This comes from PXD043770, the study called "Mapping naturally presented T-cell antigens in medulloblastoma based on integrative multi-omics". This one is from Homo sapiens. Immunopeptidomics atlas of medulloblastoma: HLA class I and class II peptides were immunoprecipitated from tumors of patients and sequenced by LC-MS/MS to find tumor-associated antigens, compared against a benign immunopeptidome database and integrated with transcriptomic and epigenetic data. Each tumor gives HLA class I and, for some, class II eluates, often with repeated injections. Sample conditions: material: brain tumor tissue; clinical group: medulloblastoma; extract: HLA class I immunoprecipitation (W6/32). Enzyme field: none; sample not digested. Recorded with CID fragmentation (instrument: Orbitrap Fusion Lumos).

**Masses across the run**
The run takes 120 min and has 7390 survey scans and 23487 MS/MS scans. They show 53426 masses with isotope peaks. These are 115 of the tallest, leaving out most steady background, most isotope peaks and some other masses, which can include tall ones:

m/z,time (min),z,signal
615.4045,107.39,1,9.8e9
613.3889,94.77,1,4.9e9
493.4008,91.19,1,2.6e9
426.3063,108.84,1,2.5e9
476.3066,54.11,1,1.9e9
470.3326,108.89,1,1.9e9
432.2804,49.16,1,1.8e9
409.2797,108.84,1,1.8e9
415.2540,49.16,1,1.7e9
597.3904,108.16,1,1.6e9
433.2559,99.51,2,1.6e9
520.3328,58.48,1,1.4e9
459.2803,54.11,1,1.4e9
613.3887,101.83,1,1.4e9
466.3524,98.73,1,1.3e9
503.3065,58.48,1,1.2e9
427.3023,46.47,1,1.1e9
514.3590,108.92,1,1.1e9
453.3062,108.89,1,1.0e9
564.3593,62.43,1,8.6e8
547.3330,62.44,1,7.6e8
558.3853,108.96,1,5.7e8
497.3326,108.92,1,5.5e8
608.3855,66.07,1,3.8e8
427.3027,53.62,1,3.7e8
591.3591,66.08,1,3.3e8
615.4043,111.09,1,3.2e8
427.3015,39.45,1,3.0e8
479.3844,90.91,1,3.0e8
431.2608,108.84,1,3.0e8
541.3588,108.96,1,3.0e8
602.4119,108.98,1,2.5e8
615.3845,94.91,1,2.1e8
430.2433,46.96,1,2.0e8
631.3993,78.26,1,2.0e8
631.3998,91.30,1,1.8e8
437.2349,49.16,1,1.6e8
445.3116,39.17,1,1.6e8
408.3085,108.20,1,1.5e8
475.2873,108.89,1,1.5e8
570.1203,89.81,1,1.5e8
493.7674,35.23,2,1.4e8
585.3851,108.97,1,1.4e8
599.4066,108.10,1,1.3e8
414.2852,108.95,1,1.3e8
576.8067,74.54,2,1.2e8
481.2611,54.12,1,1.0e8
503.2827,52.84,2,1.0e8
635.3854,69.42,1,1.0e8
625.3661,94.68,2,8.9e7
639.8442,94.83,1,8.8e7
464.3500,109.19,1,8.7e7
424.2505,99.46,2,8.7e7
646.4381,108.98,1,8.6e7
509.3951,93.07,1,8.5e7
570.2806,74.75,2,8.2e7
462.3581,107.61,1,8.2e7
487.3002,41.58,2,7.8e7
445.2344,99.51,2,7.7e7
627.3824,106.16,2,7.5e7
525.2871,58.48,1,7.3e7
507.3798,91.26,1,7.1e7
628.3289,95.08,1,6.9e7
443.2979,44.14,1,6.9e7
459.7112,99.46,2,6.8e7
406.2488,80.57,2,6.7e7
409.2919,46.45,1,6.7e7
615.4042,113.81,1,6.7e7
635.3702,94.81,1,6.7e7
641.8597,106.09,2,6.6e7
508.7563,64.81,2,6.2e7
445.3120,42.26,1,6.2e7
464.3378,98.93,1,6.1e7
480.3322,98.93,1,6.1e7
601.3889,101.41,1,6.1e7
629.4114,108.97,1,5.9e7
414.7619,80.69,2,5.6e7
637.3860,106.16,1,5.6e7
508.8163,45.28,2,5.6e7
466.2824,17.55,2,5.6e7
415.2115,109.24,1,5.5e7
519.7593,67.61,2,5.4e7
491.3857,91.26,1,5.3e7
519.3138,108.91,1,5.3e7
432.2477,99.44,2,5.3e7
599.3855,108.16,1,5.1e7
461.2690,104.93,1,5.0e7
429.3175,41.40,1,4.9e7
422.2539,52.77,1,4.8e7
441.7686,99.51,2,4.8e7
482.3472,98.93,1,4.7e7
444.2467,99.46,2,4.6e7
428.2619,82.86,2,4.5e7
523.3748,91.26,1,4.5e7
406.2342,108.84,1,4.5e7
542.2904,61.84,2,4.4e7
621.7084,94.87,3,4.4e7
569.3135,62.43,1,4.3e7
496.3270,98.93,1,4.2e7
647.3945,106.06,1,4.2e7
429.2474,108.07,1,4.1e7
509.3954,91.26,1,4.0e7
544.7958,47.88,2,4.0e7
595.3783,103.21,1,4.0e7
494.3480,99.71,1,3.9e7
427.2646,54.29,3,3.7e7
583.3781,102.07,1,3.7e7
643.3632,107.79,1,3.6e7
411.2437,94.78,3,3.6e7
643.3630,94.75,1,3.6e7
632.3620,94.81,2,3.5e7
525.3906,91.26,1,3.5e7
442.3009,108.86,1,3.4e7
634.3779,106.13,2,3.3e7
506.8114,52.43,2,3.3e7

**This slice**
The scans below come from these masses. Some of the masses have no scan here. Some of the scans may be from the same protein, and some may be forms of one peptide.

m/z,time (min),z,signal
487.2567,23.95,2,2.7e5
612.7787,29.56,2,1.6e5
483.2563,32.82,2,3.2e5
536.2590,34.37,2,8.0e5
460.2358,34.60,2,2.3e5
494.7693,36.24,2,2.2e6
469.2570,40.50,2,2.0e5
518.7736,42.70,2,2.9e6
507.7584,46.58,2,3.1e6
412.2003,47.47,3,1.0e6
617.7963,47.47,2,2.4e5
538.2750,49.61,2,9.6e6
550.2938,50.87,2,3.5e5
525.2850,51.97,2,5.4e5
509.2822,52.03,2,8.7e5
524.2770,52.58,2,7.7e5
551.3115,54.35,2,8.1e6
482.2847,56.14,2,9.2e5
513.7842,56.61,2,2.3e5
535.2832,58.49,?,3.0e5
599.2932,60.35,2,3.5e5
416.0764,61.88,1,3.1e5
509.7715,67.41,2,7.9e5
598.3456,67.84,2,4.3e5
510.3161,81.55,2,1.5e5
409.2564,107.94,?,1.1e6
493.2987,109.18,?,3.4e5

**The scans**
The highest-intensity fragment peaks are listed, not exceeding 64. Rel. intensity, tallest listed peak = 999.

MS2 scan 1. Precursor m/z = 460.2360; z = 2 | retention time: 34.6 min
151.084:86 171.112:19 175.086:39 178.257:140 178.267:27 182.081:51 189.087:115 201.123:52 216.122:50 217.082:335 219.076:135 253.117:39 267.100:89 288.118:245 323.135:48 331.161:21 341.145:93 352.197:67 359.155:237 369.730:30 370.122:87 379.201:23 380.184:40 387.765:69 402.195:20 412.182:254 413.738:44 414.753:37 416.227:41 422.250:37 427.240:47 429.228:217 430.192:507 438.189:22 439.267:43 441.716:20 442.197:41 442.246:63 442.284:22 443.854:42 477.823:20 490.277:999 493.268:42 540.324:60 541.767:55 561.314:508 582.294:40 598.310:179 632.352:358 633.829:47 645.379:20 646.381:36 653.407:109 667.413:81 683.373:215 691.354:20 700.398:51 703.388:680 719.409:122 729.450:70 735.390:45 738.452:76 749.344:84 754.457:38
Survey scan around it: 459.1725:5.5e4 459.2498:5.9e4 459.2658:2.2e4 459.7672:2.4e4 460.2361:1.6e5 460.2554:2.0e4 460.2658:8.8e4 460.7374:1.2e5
First choice: SEAAAPRAF
Estimated confidence: firm, 99%
Other possibilities: none found
Source protein: Condensin-2 complex subunit G2 (NCAPG2, Q86XI2)
Assigned peaks: a2+ 189.087 | b2+ 217.082 | b3+ 288.118 | a4+ 331.161 | b4-H2O+ 341.145 | y7++ 352.197 | b4+ 359.155 | a5+ 402.195 | b5-H2O+ 412.182 | b5+ 430.192 | y4+ 490.277 | y5+ 561.314 | y6+ 632.352 | y7+ 703.388

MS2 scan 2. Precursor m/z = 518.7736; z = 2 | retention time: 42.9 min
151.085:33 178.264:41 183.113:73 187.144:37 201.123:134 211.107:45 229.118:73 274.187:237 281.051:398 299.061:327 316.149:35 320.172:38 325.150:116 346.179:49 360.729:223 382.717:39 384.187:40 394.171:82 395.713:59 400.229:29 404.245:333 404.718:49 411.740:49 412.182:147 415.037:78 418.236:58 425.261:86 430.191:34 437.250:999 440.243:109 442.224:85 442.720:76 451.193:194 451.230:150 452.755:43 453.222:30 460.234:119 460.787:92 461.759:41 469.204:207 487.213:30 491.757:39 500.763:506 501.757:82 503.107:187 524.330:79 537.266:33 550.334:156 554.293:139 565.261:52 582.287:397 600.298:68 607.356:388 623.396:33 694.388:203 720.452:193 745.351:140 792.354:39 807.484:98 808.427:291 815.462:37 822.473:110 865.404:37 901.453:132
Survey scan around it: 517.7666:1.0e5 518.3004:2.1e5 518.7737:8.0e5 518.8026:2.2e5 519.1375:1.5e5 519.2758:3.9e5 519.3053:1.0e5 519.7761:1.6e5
First choice: EVNSGIYRV
Estimated confidence: firm, 99%
Other possibilities: none found
Source protein: Heat shock 70 kDa protein 14 (HSPA14, Q0VDF9)
Assigned peaks: a2+ 201.123 | b2-H2O+ 211.107 | b2+ 229.118 | y2+ 274.187 | internal YR 320.172 | b3-H2O+ 325.150 | y7-H2O++ 395.713 | y7++ 404.718 | b4-H2O+ 412.182 | b4+ 430.191 | y3+ 437.250 | b8-H2O++ 451.230 | b8++ 460.234 | b5-H2O+ 469.204 | b5+ 487.213 | y4+ 550.334 | b6-H2O+ 582.287 | b6+ 600.298 | y5+ 607.356 | y6+ 694.388 | b7-H2O+ 745.351 | y7+ 808.427 | b8-H2O+ 901.453

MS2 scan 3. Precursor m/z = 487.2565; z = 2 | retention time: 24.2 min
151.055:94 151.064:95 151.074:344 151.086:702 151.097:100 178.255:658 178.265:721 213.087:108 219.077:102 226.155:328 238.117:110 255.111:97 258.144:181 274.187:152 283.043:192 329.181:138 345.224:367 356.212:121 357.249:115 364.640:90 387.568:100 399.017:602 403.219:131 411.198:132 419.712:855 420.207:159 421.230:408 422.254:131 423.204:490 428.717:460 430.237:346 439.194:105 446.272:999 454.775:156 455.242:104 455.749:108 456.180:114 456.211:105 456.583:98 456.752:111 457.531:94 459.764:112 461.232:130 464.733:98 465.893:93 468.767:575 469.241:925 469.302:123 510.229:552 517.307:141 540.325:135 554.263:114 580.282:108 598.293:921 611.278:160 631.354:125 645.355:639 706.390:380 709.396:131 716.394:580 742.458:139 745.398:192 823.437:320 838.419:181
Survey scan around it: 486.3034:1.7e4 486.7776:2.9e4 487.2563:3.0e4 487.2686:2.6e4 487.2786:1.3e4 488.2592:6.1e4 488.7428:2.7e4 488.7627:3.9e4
First choice: EVNNATARV
Estimated confidence: firm, 99%
Other possibilities: none found
Source protein: RNA binding protein fox-1 homolog 2 (RBFOX2, O43251) (or a close relative)
Assigned peaks: y2+ 274.187 | y3+ 345.224 | b8-H2O++ 419.712 | b8-NH3++ 420.207 | b8++ 428.717 | b4-H2O+ 439.194 | y4+ 446.272 | b5-H2O+ 510.229 | y5+ 517.307 | b6-H2O+ 611.278 | y6+ 631.354 | y7+ 745.398 | b8-H2O+ 838.419

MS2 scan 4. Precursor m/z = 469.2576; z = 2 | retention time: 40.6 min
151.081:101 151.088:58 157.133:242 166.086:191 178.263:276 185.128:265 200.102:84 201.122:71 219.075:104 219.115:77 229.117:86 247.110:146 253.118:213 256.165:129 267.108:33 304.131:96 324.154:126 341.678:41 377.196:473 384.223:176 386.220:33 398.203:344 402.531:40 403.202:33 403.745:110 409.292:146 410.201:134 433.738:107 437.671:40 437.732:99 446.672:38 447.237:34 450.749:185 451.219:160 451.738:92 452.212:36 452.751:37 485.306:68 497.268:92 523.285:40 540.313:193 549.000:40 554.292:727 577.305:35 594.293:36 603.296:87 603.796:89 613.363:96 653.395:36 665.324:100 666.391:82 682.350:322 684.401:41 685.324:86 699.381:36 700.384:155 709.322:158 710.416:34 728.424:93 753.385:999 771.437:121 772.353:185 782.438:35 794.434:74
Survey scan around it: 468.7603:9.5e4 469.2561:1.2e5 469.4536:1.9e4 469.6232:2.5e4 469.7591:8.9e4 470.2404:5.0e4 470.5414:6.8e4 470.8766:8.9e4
First choice: ALAQGVLEH
Estimated confidence: firm, 99%
Other possibilities: none found
Source protein: GPI-anchor transamidase component GPAA1 (GPAA1, O43292)
Assigned peaks: a2+ 157.133 | b2+ 185.128 | internal AQ 200.102 | b3+ 256.165 | y2-H2O+ 267.108 | y6++ 341.678 | y7++ 377.196 | b4+ 384.223 | y3+ 398.203 | y8++ 433.738 | y4+ 497.268 | b6-NH3+ 523.285 | b6+ 540.313 | y5+ 554.292 | b7+ 653.395 | y6-NH3+ 665.324 | y6+ 682.350 | y7+ 753.385 | b8+ 782.438

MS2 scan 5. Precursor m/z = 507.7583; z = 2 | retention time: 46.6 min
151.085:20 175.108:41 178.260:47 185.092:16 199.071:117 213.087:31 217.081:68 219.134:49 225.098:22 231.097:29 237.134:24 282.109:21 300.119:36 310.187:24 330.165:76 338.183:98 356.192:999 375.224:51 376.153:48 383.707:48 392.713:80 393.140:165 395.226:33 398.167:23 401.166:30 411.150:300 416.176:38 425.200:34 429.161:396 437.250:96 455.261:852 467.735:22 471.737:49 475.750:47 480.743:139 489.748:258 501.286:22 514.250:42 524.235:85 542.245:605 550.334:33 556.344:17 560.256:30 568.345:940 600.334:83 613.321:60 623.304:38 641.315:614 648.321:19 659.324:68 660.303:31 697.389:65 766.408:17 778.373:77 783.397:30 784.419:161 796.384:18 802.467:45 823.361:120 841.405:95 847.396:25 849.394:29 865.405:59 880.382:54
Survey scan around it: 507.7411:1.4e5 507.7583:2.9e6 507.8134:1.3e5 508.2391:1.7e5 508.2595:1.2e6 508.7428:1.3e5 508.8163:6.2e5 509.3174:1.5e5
First choice: ETSELVHSL
Estimated confidence: firm, 99%
Other possibilities: none found
Source protein: WD repeat-containing protein 37 (WDR37, Q9Y2I8)
Assigned peaks: internal SE-H2O 199.071 | b2-H2O+ 213.087 | internal SE 217.081 | y2+ 219.134 | internal HS 225.098 | b2+ 231.097 | internal VH 237.134 | b3-H2O+ 300.119 | internal SEL 330.165 | y3-H2O+ 338.183 | y3+ 356.192 | y7-H2O++ 383.707 | y7++ 392.713 | b4-H2O+ 429.161 | y4-H2O+ 437.250 | y4+ 455.261 | b5-H2O+ 542.245 | y5-H2O+ 550.334 | b5+ 560.256 | y5+ 568.345 | b6-H2O+ 641.315 | b6+ 659.324 | y6+ 697.389 | y7-H2O+ 766.408 | b7-H2O+ 778.373 | y7+ 784.419 | b7+ 796.384 | b8-H2O+ 865.405
Probable co-eluting peptide: DVSNPQTVGV (2+, m/z 508.26): y2+ 175.108 | y4+ 375.224 | b4+ 416.176 | y6+ 600.334 | b8+ 841.405

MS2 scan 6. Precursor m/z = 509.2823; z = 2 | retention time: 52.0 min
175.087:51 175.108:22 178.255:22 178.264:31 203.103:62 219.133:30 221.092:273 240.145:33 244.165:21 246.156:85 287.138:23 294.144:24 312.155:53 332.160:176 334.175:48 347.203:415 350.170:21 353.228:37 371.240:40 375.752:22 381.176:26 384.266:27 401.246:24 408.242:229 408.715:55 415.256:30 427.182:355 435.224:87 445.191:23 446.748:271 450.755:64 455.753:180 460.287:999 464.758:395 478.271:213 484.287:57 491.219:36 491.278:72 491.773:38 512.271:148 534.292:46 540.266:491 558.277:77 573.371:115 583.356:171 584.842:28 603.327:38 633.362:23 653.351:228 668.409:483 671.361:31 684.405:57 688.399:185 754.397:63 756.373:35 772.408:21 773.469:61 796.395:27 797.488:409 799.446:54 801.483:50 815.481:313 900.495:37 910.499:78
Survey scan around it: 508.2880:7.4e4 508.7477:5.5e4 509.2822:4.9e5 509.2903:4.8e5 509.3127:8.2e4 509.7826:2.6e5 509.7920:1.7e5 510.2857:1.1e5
First choice: ESIDIITRA
Estimated confidence: firm, 99%
Other possibilities: none found
Source protein: DNA damage-binding protein 1 (DDB1, Q16531)
Assigned peaks: y2+ 246.156 | b3-H2O+ 312.155 | y3+ 347.203 | internal ITR-H2O 353.228 | internal ITR 371.240 | y7++ 401.246 | b4-H2O+ 427.182 | b4+ 445.191 | b8-H2O++ 455.753 | y4+ 460.287 | b8++ 464.758 | b5-H2O+ 540.266 | b5+ 558.277 | y5+ 573.371 | b6-H2O+ 653.351 | b6+ 671.361 | y6+ 688.399 | b7-H2O+ 754.397 | b7+ 772.408 | y7+ 801.483 | b8-H2O+ 910.499
Probable co-eluting peptide: TTFPRPVTV (2+, m/z 509.29): b2+ 203.103 | y2+ 219.133 | b3+ 350.170 | y4+ 415.256 | b5+ 603.327 | y6+ 668.409 | b7+ 799.446 | y7+ 815.481 | b8+ 900.495

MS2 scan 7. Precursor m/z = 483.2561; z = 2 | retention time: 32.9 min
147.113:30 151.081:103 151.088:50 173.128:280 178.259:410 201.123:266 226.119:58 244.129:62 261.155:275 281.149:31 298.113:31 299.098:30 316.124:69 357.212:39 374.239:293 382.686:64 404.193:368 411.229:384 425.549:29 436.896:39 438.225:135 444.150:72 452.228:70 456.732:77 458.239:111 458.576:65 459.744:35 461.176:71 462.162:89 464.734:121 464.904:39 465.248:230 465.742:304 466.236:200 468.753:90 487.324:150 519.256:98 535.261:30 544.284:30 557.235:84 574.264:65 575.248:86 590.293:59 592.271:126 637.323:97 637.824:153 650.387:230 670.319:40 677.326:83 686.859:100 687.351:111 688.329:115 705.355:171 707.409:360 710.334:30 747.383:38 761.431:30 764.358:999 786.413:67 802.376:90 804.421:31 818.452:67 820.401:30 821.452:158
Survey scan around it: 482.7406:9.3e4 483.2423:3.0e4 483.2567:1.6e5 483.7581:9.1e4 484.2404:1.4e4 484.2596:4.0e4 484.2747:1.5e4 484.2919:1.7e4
First choice: GSNGYILNK
Estimated confidence: firm, 99%
Other possibilities: none found
Source protein: Histone-lysine N-methyltransferase EHMT1 (EHMT1, Q9H9B1)
Assigned peaks: y1+ 147.113 | y2-NH3+ 244.129 | y2+ 261.155 | b4-H2O+ 298.113 | b4-NH3+ 299.098 | b4+ 316.124 | y3-NH3+ 357.212 | y3+ 374.239 | y7++ 411.229 | b5-H2O+ 461.176 | b5-NH3+ 462.162 | y4+ 487.324 | b6-H2O+ 574.264 | b6-NH3+ 575.248 | b6+ 592.271 | y5+ 650.387 | b7-H2O+ 687.351 | b7-NH3+ 688.329 | b7+ 705.355 | y6+ 707.409 | b8-NH3+ 802.376 | y7-NH3+ 804.421 | y7+ 821.452

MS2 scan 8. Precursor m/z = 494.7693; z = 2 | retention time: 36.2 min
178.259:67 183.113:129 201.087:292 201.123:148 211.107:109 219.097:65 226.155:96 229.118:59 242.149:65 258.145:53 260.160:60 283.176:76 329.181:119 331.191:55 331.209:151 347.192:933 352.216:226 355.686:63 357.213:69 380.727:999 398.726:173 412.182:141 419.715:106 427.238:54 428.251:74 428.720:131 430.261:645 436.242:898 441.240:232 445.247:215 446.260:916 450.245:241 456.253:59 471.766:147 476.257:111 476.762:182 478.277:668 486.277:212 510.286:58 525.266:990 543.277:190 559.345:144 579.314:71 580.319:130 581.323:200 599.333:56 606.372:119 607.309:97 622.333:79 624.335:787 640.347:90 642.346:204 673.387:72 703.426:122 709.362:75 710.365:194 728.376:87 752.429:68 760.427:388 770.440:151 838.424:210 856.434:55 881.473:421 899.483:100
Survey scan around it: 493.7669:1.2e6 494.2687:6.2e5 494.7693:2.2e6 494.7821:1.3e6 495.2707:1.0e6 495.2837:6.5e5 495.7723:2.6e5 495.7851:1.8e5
First choice: EVSNIVKEA
Estimated confidence: firm, 99%
Other possibilities: none found
Source protein: Dynein light chain Tctex-type 1 (DYNLT1, P63172)
Assigned peaks: y2-H2O+ 201.087 | a2+ 201.123 | b2-H2O+ 211.107 | y2+ 219.097 | b2+ 229.118 | internal KE 258.145 | y3-H2O+ 329.181 | y3+ 347.192 | internal VKE 357.213 | b4-H2O+ 412.182 | y4-H2O+ 428.251 | b8-H2O++ 441.240 | y4+ 446.260 | b8++ 450.245 | b5-H2O+ 525.266 | b5+ 543.277 | y5+ 559.345 | b6-H2O+ 624.335 | b6+ 642.346 | y6+ 673.387 | b7-H2O+ 752.429 | y7+ 760.427 | b7+ 770.440 | b8-H2O+ 881.473 | b8+ 899.483

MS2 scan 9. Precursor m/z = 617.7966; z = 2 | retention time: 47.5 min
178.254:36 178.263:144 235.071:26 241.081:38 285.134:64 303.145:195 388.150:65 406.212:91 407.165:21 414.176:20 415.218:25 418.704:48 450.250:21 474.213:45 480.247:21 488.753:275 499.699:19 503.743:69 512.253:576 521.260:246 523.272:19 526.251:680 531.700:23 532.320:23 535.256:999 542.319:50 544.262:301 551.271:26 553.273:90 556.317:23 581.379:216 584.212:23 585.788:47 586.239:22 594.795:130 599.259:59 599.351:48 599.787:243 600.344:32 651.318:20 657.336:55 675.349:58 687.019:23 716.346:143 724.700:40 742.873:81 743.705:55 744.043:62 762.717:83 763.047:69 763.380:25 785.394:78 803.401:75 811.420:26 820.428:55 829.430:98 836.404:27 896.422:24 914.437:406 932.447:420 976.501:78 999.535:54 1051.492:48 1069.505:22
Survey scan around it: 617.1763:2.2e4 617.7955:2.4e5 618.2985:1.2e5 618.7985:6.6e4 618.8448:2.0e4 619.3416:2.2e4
First choice: EEFLRQEHF
Estimated confidence: firm, 99%
Other possibilities: none found
Source protein: 2'-5'-oligoadenylate synthase-like protein (OASL, Q15646)
Assigned peaks: b2-H2O+ 241.081 | y2-H2O+ 285.134 | y2+ 303.145 | b3-H2O+ 388.150 | y6-H2O++ 406.212 | y3-H2O+ 414.176 | y6++ 415.218 | y7++ 488.753 | b8-H2O++ 526.251 | b8++ 535.256 | internal RQEH 551.271 | y8++ 553.273 | b5-H2O+ 657.336 | b5+ 675.349 | y5+ 716.346 | b6-H2O+ 785.394 | b6+ 803.401 | y6-H2O+ 811.420 | y6+ 829.430 | b7-H2O+ 914.437 | b7+ 932.447 | y7+ 976.501 | b8-H2O+ 1051.492 | b8+ 1069.505

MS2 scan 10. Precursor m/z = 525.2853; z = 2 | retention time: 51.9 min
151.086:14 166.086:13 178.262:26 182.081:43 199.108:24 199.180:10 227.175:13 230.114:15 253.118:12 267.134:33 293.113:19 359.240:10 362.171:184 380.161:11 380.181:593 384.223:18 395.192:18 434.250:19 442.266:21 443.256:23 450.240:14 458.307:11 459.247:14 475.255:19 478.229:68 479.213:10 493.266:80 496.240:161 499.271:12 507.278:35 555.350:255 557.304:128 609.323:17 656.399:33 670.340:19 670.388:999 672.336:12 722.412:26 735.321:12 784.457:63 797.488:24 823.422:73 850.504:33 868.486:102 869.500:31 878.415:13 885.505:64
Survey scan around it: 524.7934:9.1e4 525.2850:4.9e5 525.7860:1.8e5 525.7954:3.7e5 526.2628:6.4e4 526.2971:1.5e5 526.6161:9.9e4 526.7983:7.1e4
First choice: SRDVVLPTY
Estimated confidence: tentative, 55%
Other possibilities: RTLGEIPTY, speculative, 35%
Assigned peaks (first sequence): y1+ 182.081 | internal PT 199.108 | y3-H2O+ 362.171 | y3+ 380.181 | b7++ 384.223 | y4-H2O+ 475.255 | y4+ 493.266 | b5+ 557.304 | b6+ 670.388 | b8+ 868.486
Probable co-eluting peptide: AEKLITQTF (2+, m/z 525.80): y1+ 166.086 | y2+ 267.134 | y3+ 395.192 | b4+ 442.266 | y4+ 496.240 | b5+ 555.350 | y5+ 609.323 | b6+ 656.399 | y6+ 722.412 | b7+ 784.457 | y7+ 850.504 | b8+ 885.505

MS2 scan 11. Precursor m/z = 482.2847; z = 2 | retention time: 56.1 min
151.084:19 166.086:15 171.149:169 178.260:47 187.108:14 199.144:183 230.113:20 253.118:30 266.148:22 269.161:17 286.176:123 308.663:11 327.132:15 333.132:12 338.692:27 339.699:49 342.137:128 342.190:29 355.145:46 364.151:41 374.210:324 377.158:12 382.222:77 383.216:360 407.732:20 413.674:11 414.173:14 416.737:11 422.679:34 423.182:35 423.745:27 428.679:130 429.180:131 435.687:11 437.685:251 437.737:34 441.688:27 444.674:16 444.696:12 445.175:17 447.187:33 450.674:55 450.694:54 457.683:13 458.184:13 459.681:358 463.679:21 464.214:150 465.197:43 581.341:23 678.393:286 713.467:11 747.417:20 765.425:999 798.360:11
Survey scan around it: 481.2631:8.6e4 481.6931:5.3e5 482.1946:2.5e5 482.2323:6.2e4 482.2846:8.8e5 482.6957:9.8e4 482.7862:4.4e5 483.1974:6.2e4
First choice: VVSPVNVHI
Estimated confidence: fair, 75%
Other possibilities: VVSPKSPHL, speculative, 25%
Source protein: Enhancer of polycomb homolog 2 (EPC2, Q52LR7), if the peptide is right
Assigned peaks (first sequence): a2+ 171.149 | internal VS 187.108 | b2+ 199.144 | y2+ 269.161 | b3+ 286.176 | y6++ 339.699 | y7-H2O++ 374.210 | y7++ 383.216 | b8-H2O++ 407.732 | b8++ 416.737 | y8-H2O++ 423.745 | y5+ 581.341 | y6+ 678.393 | y7-H2O+ 747.417 | y7+ 765.425

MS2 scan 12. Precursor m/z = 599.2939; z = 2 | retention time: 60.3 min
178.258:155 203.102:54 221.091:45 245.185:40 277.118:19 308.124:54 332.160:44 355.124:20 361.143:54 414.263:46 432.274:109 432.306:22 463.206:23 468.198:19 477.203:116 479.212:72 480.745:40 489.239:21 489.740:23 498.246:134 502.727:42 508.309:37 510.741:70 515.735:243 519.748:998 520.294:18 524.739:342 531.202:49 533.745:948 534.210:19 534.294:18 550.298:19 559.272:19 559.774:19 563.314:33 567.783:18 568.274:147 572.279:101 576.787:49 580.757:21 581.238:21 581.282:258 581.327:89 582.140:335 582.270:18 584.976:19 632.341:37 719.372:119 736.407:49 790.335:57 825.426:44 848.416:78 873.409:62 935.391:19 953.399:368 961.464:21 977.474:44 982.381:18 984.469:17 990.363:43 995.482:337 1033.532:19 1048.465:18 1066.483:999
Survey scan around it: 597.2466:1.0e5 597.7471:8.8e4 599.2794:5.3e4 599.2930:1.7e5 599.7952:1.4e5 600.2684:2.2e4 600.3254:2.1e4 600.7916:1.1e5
First choice: TTFESSHYLL
Estimated confidence: firm, 99%
Other possibilities: none found
Source protein: DNA damage-binding protein 1 (DDB1, Q16531)
Assigned peaks: b2+ 203.102 | y2+ 245.185 | internal FE 277.118 | b3-H2O+ 332.160 | b8-H2O++ 468.198 | b8++ 477.203 | b4+ 479.212 | y8-H2O++ 489.239 | y8-H2O++ iso1 489.740 | y8++ 498.246 | b9-H2O++ 524.739 | b9++ 533.745 | y5+ 632.341 | y6+ 719.372 | b7+ 790.335 | y7+ 848.416 | b8-H2O+ 935.391 | b8+ 953.399 | y8-H2O+ 977.474 | y8+ 995.482 | b9-H2O+ 1048.465 | b9+ 1066.483

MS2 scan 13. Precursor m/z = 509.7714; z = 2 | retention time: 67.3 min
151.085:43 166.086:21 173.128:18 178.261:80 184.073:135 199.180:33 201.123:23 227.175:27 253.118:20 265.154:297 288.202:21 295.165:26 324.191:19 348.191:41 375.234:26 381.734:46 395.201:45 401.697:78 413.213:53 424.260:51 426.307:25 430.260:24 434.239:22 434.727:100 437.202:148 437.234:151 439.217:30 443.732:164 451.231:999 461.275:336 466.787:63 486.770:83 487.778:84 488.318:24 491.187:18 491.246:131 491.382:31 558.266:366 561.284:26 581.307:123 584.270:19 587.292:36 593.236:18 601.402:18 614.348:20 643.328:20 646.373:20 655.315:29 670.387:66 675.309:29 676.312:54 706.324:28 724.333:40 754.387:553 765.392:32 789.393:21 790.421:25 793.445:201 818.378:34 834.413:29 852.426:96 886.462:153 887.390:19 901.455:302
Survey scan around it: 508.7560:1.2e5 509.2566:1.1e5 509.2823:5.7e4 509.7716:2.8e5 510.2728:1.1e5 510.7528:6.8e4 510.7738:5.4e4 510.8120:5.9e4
First choice: SSHFVPVFV
Estimated confidence: good, 95%
Other possibilities: none found
Source protein: Intercellular adhesion molecule 3 (ICAM3, P32942)
Assigned peaks: y2+ 265.154 | b8++ 451.231 | y4+ 461.275 | b5+ 558.266 | b6+ 655.315 | b7+ 754.387 | b8+ 901.455
Probable co-eluting peptide: DTAEILSRL (2+, m/z 509.28): y2+ 288.202 | y3+ 375.234 | y4+ 488.318 | y5+ 601.402 | b6+ 643.328 | b8+ 886.462

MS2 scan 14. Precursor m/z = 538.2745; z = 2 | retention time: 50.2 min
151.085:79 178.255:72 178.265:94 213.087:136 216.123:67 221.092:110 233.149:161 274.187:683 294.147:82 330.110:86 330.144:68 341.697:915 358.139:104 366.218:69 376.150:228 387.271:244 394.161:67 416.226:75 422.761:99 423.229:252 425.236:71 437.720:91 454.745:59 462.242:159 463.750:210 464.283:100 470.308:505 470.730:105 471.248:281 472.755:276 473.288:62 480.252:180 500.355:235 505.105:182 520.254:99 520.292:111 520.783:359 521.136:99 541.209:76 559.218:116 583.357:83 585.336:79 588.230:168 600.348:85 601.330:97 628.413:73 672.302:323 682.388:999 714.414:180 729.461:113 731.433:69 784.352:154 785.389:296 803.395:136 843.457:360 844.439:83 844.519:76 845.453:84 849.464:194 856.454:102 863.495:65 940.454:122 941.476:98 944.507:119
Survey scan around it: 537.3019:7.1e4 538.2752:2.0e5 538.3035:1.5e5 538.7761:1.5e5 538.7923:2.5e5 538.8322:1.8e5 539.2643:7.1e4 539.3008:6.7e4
First choice: ETYPDPVRV
Estimated confidence: firm, 99%
Other possibilities: none found
Source protein: Alanine--tRNA ligase, cytoplasmic (AARS1, P49588)
Assigned peaks: b2-H2O+ 213.087 | y2+ 274.187 | y6++ 341.697 | b3-H2O+ 376.150 | b3+ 394.161 | y7++ 423.229 | y4+ 470.308 | b8-H2O++ 470.730 | y5+ 585.336 | b5-H2O+ 588.230 | y6+ 682.388 | b7-H2O+ 784.352 | y7+ 845.453 | b8-H2O+ 940.454

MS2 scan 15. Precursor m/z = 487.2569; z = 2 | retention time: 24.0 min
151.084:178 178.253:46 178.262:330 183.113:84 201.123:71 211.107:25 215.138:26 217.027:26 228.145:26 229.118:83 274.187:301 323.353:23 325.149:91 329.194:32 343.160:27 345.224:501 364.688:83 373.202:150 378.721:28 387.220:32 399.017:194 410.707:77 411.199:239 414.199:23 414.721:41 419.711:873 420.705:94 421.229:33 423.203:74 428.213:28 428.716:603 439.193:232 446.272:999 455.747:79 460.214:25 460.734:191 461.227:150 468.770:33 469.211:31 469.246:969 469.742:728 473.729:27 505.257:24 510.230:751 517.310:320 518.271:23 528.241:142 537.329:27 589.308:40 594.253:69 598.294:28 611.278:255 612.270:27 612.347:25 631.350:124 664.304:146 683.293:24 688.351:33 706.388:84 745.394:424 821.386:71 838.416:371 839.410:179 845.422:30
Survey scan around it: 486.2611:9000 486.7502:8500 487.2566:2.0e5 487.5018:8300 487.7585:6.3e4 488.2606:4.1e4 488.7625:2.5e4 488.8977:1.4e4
The same precursor as scan 3 and at about the same time. Recurring here: that scan's b8++, y2+, y3+, y4+, y5+, y6+ and y7+.
First choice: EVNNATARV
Estimated confidence: firm, 99%
Other possibilities: none found
Source protein: RNA binding protein fox-1 homolog 2 (RBFOX2, O43251) (or a close relative)
Assigned peaks: a2+ 201.123 | b2-H2O+ 211.107 | internal AR 228.145 | b2+ 229.118 | y2+ 274.187 | b3-H2O+ 325.149 | internal TAR 329.194 | b3+ 343.160 | y3+ 345.224 | y7-NH3++ 364.688 | y7++ 373.202 | b8-H2O++ 419.711 | b8++ 428.716 | b4-H2O+ 439.193 | y4+ 446.272 | b5-H2O+ 510.230 | y5+ 517.310 | b5+ 528.241 | b6-H2O+ 611.278 | y6+ 631.350 | b7-NH3+ 683.293 | y7+ 745.394 | b8-H2O+ 838.416

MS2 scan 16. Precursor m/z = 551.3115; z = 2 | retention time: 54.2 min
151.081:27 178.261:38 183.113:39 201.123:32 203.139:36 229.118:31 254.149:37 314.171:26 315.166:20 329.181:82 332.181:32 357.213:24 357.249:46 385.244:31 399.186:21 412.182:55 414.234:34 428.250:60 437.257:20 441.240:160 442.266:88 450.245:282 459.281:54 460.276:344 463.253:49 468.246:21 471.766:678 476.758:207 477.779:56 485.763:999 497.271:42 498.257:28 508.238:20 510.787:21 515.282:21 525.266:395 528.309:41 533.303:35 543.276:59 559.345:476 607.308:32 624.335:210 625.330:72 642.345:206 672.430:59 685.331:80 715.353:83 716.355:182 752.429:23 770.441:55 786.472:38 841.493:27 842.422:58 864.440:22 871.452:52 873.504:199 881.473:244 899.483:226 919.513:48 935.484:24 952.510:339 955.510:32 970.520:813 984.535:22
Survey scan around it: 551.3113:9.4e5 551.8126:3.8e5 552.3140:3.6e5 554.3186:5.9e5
Compared with scan 8, this peptide measures about 113.08 Da heavier. Recurring here: scan 8's b2+, b5+, b6+, b7+, b8+ and b8++. Shifted by that mass: that scan's y2+ to 332.181 (y3+ here), y3+ to 460.276 (y4+ here), y4+ to 559.345 (y5+ here), y5+ to 672.430 (y6+ here), y6+ to 786.472 (y7+ here).
First choice: EVSNIVKEAI
Estimated confidence: firm, 99%
Other possibilities: none found
Source protein: Dynein light chain Tctex-type 1 (DYNLT1, P63172)
Assigned peaks: a2+ 201.123 | y2+ 203.139 | b2+ 229.118 | y3-H2O+ 314.171 | internal SNI 315.166 | internal KEA 329.181 | y3+ 332.181 | internal VKE 357.213 | b4-H2O+ 412.182 | internal VSNI 414.234 | y8-H2O++ 428.250 | y8++ 437.257 | b8-H2O++ 441.240 | y4-H2O+ 442.266 | b8++ 450.245 | y4+ 460.276 | b9-H2O++ 476.758 | y9-H2O++ 477.779 | b9++ 485.763 | a5+ 515.282 | b5-H2O+ 525.266 | b5+ 543.276 | y5+ 559.345 | b6-H2O+ 624.335 | b6+ 642.345 | y6+ 672.430 | b7-H2O+ 752.429 | b7+ 770.441 | y7+ 786.472 | y8+ 873.504 | b8-H2O+ 881.473 | b8+ 899.483 | b9-H2O+ 952.510 | b9+ 970.520

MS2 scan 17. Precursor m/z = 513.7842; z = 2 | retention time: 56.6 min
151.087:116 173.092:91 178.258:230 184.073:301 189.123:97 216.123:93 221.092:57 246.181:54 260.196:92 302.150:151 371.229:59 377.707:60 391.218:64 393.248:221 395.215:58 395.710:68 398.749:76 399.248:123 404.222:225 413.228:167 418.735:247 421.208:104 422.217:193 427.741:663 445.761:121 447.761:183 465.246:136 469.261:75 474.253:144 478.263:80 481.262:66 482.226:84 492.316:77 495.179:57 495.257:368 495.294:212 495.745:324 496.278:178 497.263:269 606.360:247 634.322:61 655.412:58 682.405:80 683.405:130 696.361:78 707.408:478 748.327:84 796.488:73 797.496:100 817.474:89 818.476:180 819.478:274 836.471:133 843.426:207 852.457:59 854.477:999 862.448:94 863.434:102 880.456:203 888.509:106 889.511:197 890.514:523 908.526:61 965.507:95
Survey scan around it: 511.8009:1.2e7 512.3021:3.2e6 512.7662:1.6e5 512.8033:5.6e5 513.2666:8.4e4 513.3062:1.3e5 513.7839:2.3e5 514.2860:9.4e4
First choice: ATFTNVFVK
Estimated confidence: firm, 99%
Other possibilities: none found
Source protein: Polyadenylate-binding protein 5 (PABPC5, Q96DU9)
Assigned peaks: b2+ 173.092 | y2+ 246.181 | b3-H2O+ 302.150 | y3+ 393.248 | y7-H2O++ 418.735 | b4+ 421.208 | y7++ 427.741 | y8-H2O++ 469.261 | y8++ 478.263 | y4+ 492.316 | y5+ 606.360 | b6+ 634.322 | y6+ 707.408 | y7-H2O+ 836.471 | a8+ 852.457 | y7+ 854.477 | b8-H2O+ 862.448 | b8-NH3+ 863.434 | b8+ 880.456

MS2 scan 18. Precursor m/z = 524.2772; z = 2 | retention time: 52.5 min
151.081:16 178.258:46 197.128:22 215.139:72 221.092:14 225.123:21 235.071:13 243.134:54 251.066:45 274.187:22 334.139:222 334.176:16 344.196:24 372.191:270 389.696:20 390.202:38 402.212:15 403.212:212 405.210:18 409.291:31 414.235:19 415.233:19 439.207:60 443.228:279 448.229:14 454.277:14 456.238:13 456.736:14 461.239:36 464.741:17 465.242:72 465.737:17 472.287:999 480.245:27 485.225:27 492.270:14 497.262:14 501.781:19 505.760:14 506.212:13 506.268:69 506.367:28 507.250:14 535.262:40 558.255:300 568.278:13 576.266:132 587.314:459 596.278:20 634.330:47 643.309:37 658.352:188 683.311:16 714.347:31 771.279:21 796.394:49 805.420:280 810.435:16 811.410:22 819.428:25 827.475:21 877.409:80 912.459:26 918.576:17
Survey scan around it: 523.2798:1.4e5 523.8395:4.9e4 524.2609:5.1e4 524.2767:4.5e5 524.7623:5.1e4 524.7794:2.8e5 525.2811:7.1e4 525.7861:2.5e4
First choice: EIFADPRTV
Estimated confidence: firm, 99%
Other possibilities: none found
Source protein: Phosphomannomutase 1 (PMM1, Q92871)
Assigned peaks: a2+ 215.139 | b2-H2O+ 225.123 | b2+ 243.134 | internal FAD 334.139 | b3-H2O+ 372.191 | b3+ 390.202 | y7++ 403.212 | b4-H2O+ 443.228 | y4-H2O+ 454.277 | b8-H2O++ 456.736 | b4+ 461.239 | b8++ 465.737 | y4+ 472.287 | b5-H2O+ 558.255 | b5+ 576.266 | y5+ 587.314 | y6+ 658.352 | y7+ 805.420 | b7-H2O+ 811.410 | b8-H2O+ 912.459
Probable co-eluting peptide: GIYAYGFEK (2+, m/z 524.26): b3+ 334.176 | b4+ 405.210 | y4+ 480.245 | b5+ 568.278 | y5+ 643.309 | y6+ 714.347 | y7+ 877.409

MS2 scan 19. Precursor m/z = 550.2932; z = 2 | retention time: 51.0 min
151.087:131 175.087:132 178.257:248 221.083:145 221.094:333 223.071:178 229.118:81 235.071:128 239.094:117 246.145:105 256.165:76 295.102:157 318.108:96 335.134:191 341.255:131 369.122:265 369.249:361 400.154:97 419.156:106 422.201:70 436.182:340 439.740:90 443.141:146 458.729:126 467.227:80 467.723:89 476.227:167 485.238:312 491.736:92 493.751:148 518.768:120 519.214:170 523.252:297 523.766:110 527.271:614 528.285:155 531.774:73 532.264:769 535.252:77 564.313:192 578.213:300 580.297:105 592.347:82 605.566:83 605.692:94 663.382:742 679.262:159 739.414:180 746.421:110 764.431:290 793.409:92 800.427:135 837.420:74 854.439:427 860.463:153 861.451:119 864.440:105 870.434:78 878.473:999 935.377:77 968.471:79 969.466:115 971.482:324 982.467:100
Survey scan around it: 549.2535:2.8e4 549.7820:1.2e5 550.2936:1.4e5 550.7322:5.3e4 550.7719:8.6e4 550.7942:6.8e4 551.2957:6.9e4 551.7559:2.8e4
First choice: KTKSFFDNI
Estimated confidence: good, 90%
Other possibilities: none found
Source protein: Protein LSM14 homolog A (LSM14A, Q8ND56)
Assigned peaks: y2-NH3+ 229.118 | y2+ 246.145 | b8-NH3++ 476.227 | b5+ 592.347 | b6+ 739.414 | b7-NH3+ 837.420 | b7+ 854.439 | y7+ 870.434 | y8+ 971.482

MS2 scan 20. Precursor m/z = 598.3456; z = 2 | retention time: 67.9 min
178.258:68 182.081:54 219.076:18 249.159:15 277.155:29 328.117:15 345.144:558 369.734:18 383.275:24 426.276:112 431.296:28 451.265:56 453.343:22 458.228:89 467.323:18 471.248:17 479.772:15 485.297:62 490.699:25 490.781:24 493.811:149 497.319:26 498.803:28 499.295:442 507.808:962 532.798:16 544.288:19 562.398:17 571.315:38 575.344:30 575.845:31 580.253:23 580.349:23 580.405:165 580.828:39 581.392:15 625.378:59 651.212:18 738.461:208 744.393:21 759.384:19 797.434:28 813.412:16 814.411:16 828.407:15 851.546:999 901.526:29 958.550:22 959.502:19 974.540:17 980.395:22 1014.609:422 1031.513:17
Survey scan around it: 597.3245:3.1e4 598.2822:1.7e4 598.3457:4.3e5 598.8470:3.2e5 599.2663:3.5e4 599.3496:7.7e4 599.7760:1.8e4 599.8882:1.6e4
First choice: RILNQILYY
Estimated confidence: firm, 99%
Other possibilities: none found
Source protein: FYVE, RhoGEF and PH domain-containing protein 6 (FGD6, Q6ZV73)
Assigned peaks: y1+ 182.081 | internal LY-CO 249.159 | internal LY 277.155 | y2+ 345.144 | b6++ 369.734 | b3+ 383.275 | b7++ 426.276 | y3+ 458.228 | b4+ 497.319 | b8-H2O++ 498.803 | b8-NH3++ 499.295 | b8++ 507.808 | y4+ 571.315 | b5+ 625.378 | b6+ 738.461 | y6+ 813.412 | y6+ iso1 814.411 | b7+ 851.546 | b8+ 1014.609

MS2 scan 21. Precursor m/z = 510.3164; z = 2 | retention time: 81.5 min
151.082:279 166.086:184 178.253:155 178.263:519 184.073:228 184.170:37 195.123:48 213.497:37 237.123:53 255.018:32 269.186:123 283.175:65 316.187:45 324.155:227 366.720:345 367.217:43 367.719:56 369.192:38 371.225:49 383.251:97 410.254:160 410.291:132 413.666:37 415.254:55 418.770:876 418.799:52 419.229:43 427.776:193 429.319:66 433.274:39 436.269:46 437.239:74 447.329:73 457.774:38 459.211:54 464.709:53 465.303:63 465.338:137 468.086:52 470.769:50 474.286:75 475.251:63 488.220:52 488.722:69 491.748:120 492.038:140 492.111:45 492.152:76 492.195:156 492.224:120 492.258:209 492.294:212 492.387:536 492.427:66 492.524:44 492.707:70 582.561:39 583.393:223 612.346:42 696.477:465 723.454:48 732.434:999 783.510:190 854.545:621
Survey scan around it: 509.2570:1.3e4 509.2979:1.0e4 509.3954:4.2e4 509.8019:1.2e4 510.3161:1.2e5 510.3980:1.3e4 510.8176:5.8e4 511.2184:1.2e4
First choice: RSLLLLSAF
Estimated confidence: firm, 99%
Other possibilities: none found
Source protein: Serpin H1 (SERPINH1, P50454)
Assigned peaks: y1+ 166.086 | y2+ 237.123 | y3+ 324.155 | b7-H2O++ 383.251 | b8-H2O++ 418.770 | y4-H2O+ 419.229 | b8++ 427.776 | y4+ 437.239 | b5+ 583.393 | b6+ 696.477 | b7+ 783.510 | b8+ 854.545

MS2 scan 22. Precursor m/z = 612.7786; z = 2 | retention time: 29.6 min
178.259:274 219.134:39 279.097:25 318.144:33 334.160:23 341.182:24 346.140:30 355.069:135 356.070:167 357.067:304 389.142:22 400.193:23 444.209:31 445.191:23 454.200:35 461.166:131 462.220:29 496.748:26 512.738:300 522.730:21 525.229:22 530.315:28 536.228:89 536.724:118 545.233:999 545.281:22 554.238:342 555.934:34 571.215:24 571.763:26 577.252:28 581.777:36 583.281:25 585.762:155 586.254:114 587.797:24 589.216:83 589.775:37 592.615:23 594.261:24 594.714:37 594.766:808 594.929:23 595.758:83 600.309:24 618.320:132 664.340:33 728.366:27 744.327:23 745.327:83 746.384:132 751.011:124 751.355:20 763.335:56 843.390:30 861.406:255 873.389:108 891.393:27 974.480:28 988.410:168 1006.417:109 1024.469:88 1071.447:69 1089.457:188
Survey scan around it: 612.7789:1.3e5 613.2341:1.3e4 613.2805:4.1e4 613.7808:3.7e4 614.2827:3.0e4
First choice: EAYDQRQDTV
Estimated confidence: firm, 99%
Other possibilities: none found
Source protein: Tubulin-folding cofactor B (TBCB, Q99426)
Assigned peaks: y2+ 219.134 | internal YD 279.097 | y3+ 334.160 | b3-H2O+ 346.140 | internal DQR 400.193 | y4-H2O+ 444.209 | y4-NH3+ 445.191 | b4-H2O+ 461.166 | y4+ 462.220 | y8++ 512.738 | b9-H2O++ 545.233 | b9++ 554.238 | y5-H2O+ 600.309 | y5+ 618.320 | y6-H2O+ 728.366 | b6-H2O+ 745.327 | y6+ 746.384 | b6+ 763.335 | y7-H2O+ 843.390 | y7+ 861.406 | b7-H2O+ 873.389 | b7+ 891.393 | b8-H2O+ 988.410 | b8+ 1006.417 | y8+ 1024.469 | b9-H2O+ 1089.457

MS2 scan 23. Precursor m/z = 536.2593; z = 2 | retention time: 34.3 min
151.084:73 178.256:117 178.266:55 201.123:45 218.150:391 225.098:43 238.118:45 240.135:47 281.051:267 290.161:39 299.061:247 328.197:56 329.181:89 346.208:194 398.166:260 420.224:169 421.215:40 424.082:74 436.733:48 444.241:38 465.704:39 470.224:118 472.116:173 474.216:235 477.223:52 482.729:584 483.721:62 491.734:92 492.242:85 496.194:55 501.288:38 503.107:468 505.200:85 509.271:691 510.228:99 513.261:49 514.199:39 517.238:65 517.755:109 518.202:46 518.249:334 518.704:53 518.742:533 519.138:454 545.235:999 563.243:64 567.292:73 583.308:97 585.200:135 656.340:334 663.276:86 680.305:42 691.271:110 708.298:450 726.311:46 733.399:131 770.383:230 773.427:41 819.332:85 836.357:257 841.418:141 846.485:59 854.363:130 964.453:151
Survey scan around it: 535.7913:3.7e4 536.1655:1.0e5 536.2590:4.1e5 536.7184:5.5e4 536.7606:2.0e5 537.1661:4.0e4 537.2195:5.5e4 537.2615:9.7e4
First choice: ETANFYQKA
Estimated confidence: firm, 99%
Other possibilities: none found
Source protein: BRO1 domain-containing protein BROX (BROX, Q5VW32)
Assigned peaks: y2-NH3+ 201.123 | y2+ 218.150 | y3-H2O+ 328.197 | y3-NH3+ 329.181 | y3+ 346.208 | b4-H2O+ 398.166 | internal YQK 420.224 | y7++ 421.215 | b8-H2O++ 482.729 | b8++ 491.734 | y4-NH3+ 492.242 | y4+ 509.271 | b5-H2O+ 545.235 | b5+ 563.243 | internal FYQK 567.292 | y5+ 656.340 | b6-H2O+ 708.298 | b6+ 726.311 | y6+ 770.383 | b7-H2O+ 836.357 | y7+ 841.418 | b7+ 854.363 | b8-H2O+ 964.453

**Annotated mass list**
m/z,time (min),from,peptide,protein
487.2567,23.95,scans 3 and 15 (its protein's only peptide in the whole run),EVNNATARV,RBFOX2 (or a close relative) (rests on one peptide)
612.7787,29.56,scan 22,EAYDQRQDTV,TBCB
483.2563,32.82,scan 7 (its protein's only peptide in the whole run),GSNGYILNK,EHMT1 (rests on one peptide)
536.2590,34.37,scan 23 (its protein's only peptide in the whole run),ETANFYQKA,BROX (rests on one peptide)
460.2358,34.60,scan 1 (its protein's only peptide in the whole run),SEAAAPRAF,NCAPG2 (rests on one peptide)
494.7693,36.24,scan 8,EVSNIVKEA,DYNLT1
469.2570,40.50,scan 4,ALAQGVLEH,GPAA1
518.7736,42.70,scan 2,EVNSGIYRV,HSPA14
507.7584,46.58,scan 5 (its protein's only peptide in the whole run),ETSELVHSL,WDR37 (rests on one peptide)
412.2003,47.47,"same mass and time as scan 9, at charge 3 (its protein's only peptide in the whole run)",EEFLRQEHF,OASL (rests on one peptide)
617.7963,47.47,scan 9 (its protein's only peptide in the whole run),EEFLRQEHF,OASL (rests on one peptide)
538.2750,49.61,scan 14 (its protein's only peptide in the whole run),ETYPDPVRV,AARS1 (rests on one peptide)
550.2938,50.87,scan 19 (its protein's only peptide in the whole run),KTKSFFDNI,LSM14A (rests on one peptide)
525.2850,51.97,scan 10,SRDVVLPTY (uncertain),-
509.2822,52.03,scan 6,ESIDIITRA,DDB1
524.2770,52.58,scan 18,EIFADPRTV,PMM1
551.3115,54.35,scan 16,EVSNIVKEAI,DYNLT1
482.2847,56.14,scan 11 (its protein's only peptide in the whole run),VVSPVNVHI (uncertain),"EPC2, if the peptide is right (rests on one peptide)"
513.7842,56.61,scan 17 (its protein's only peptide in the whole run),ATFTNVFVK,PABPC5 (rests on one peptide)
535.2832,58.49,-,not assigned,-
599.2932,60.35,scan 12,TTFESSHYLL,DDB1
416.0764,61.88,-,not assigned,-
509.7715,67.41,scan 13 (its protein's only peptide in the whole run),SSHFVPVFV,ICAM3 (rests on one peptide)
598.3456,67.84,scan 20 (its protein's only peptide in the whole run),RILNQILYY,FGD6 (rests on one peptide)
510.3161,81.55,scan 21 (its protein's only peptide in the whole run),RSLLLLSAF,SERPINH1 (rests on one peptide)
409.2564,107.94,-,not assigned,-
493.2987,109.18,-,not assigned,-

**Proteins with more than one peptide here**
- Scans 6 and 12: 2 peptides of DNA damage-binding protein 1 (DDB1, Q16531). These scans cover residues 96-104 and 594-603 of its 1140 residues.
- Scans 8 and 16: 2 peptides of Dynein light chain Tctex-type 1 (DYNLT1, P63172). These scans cover residues 16-25 of its 113 residues.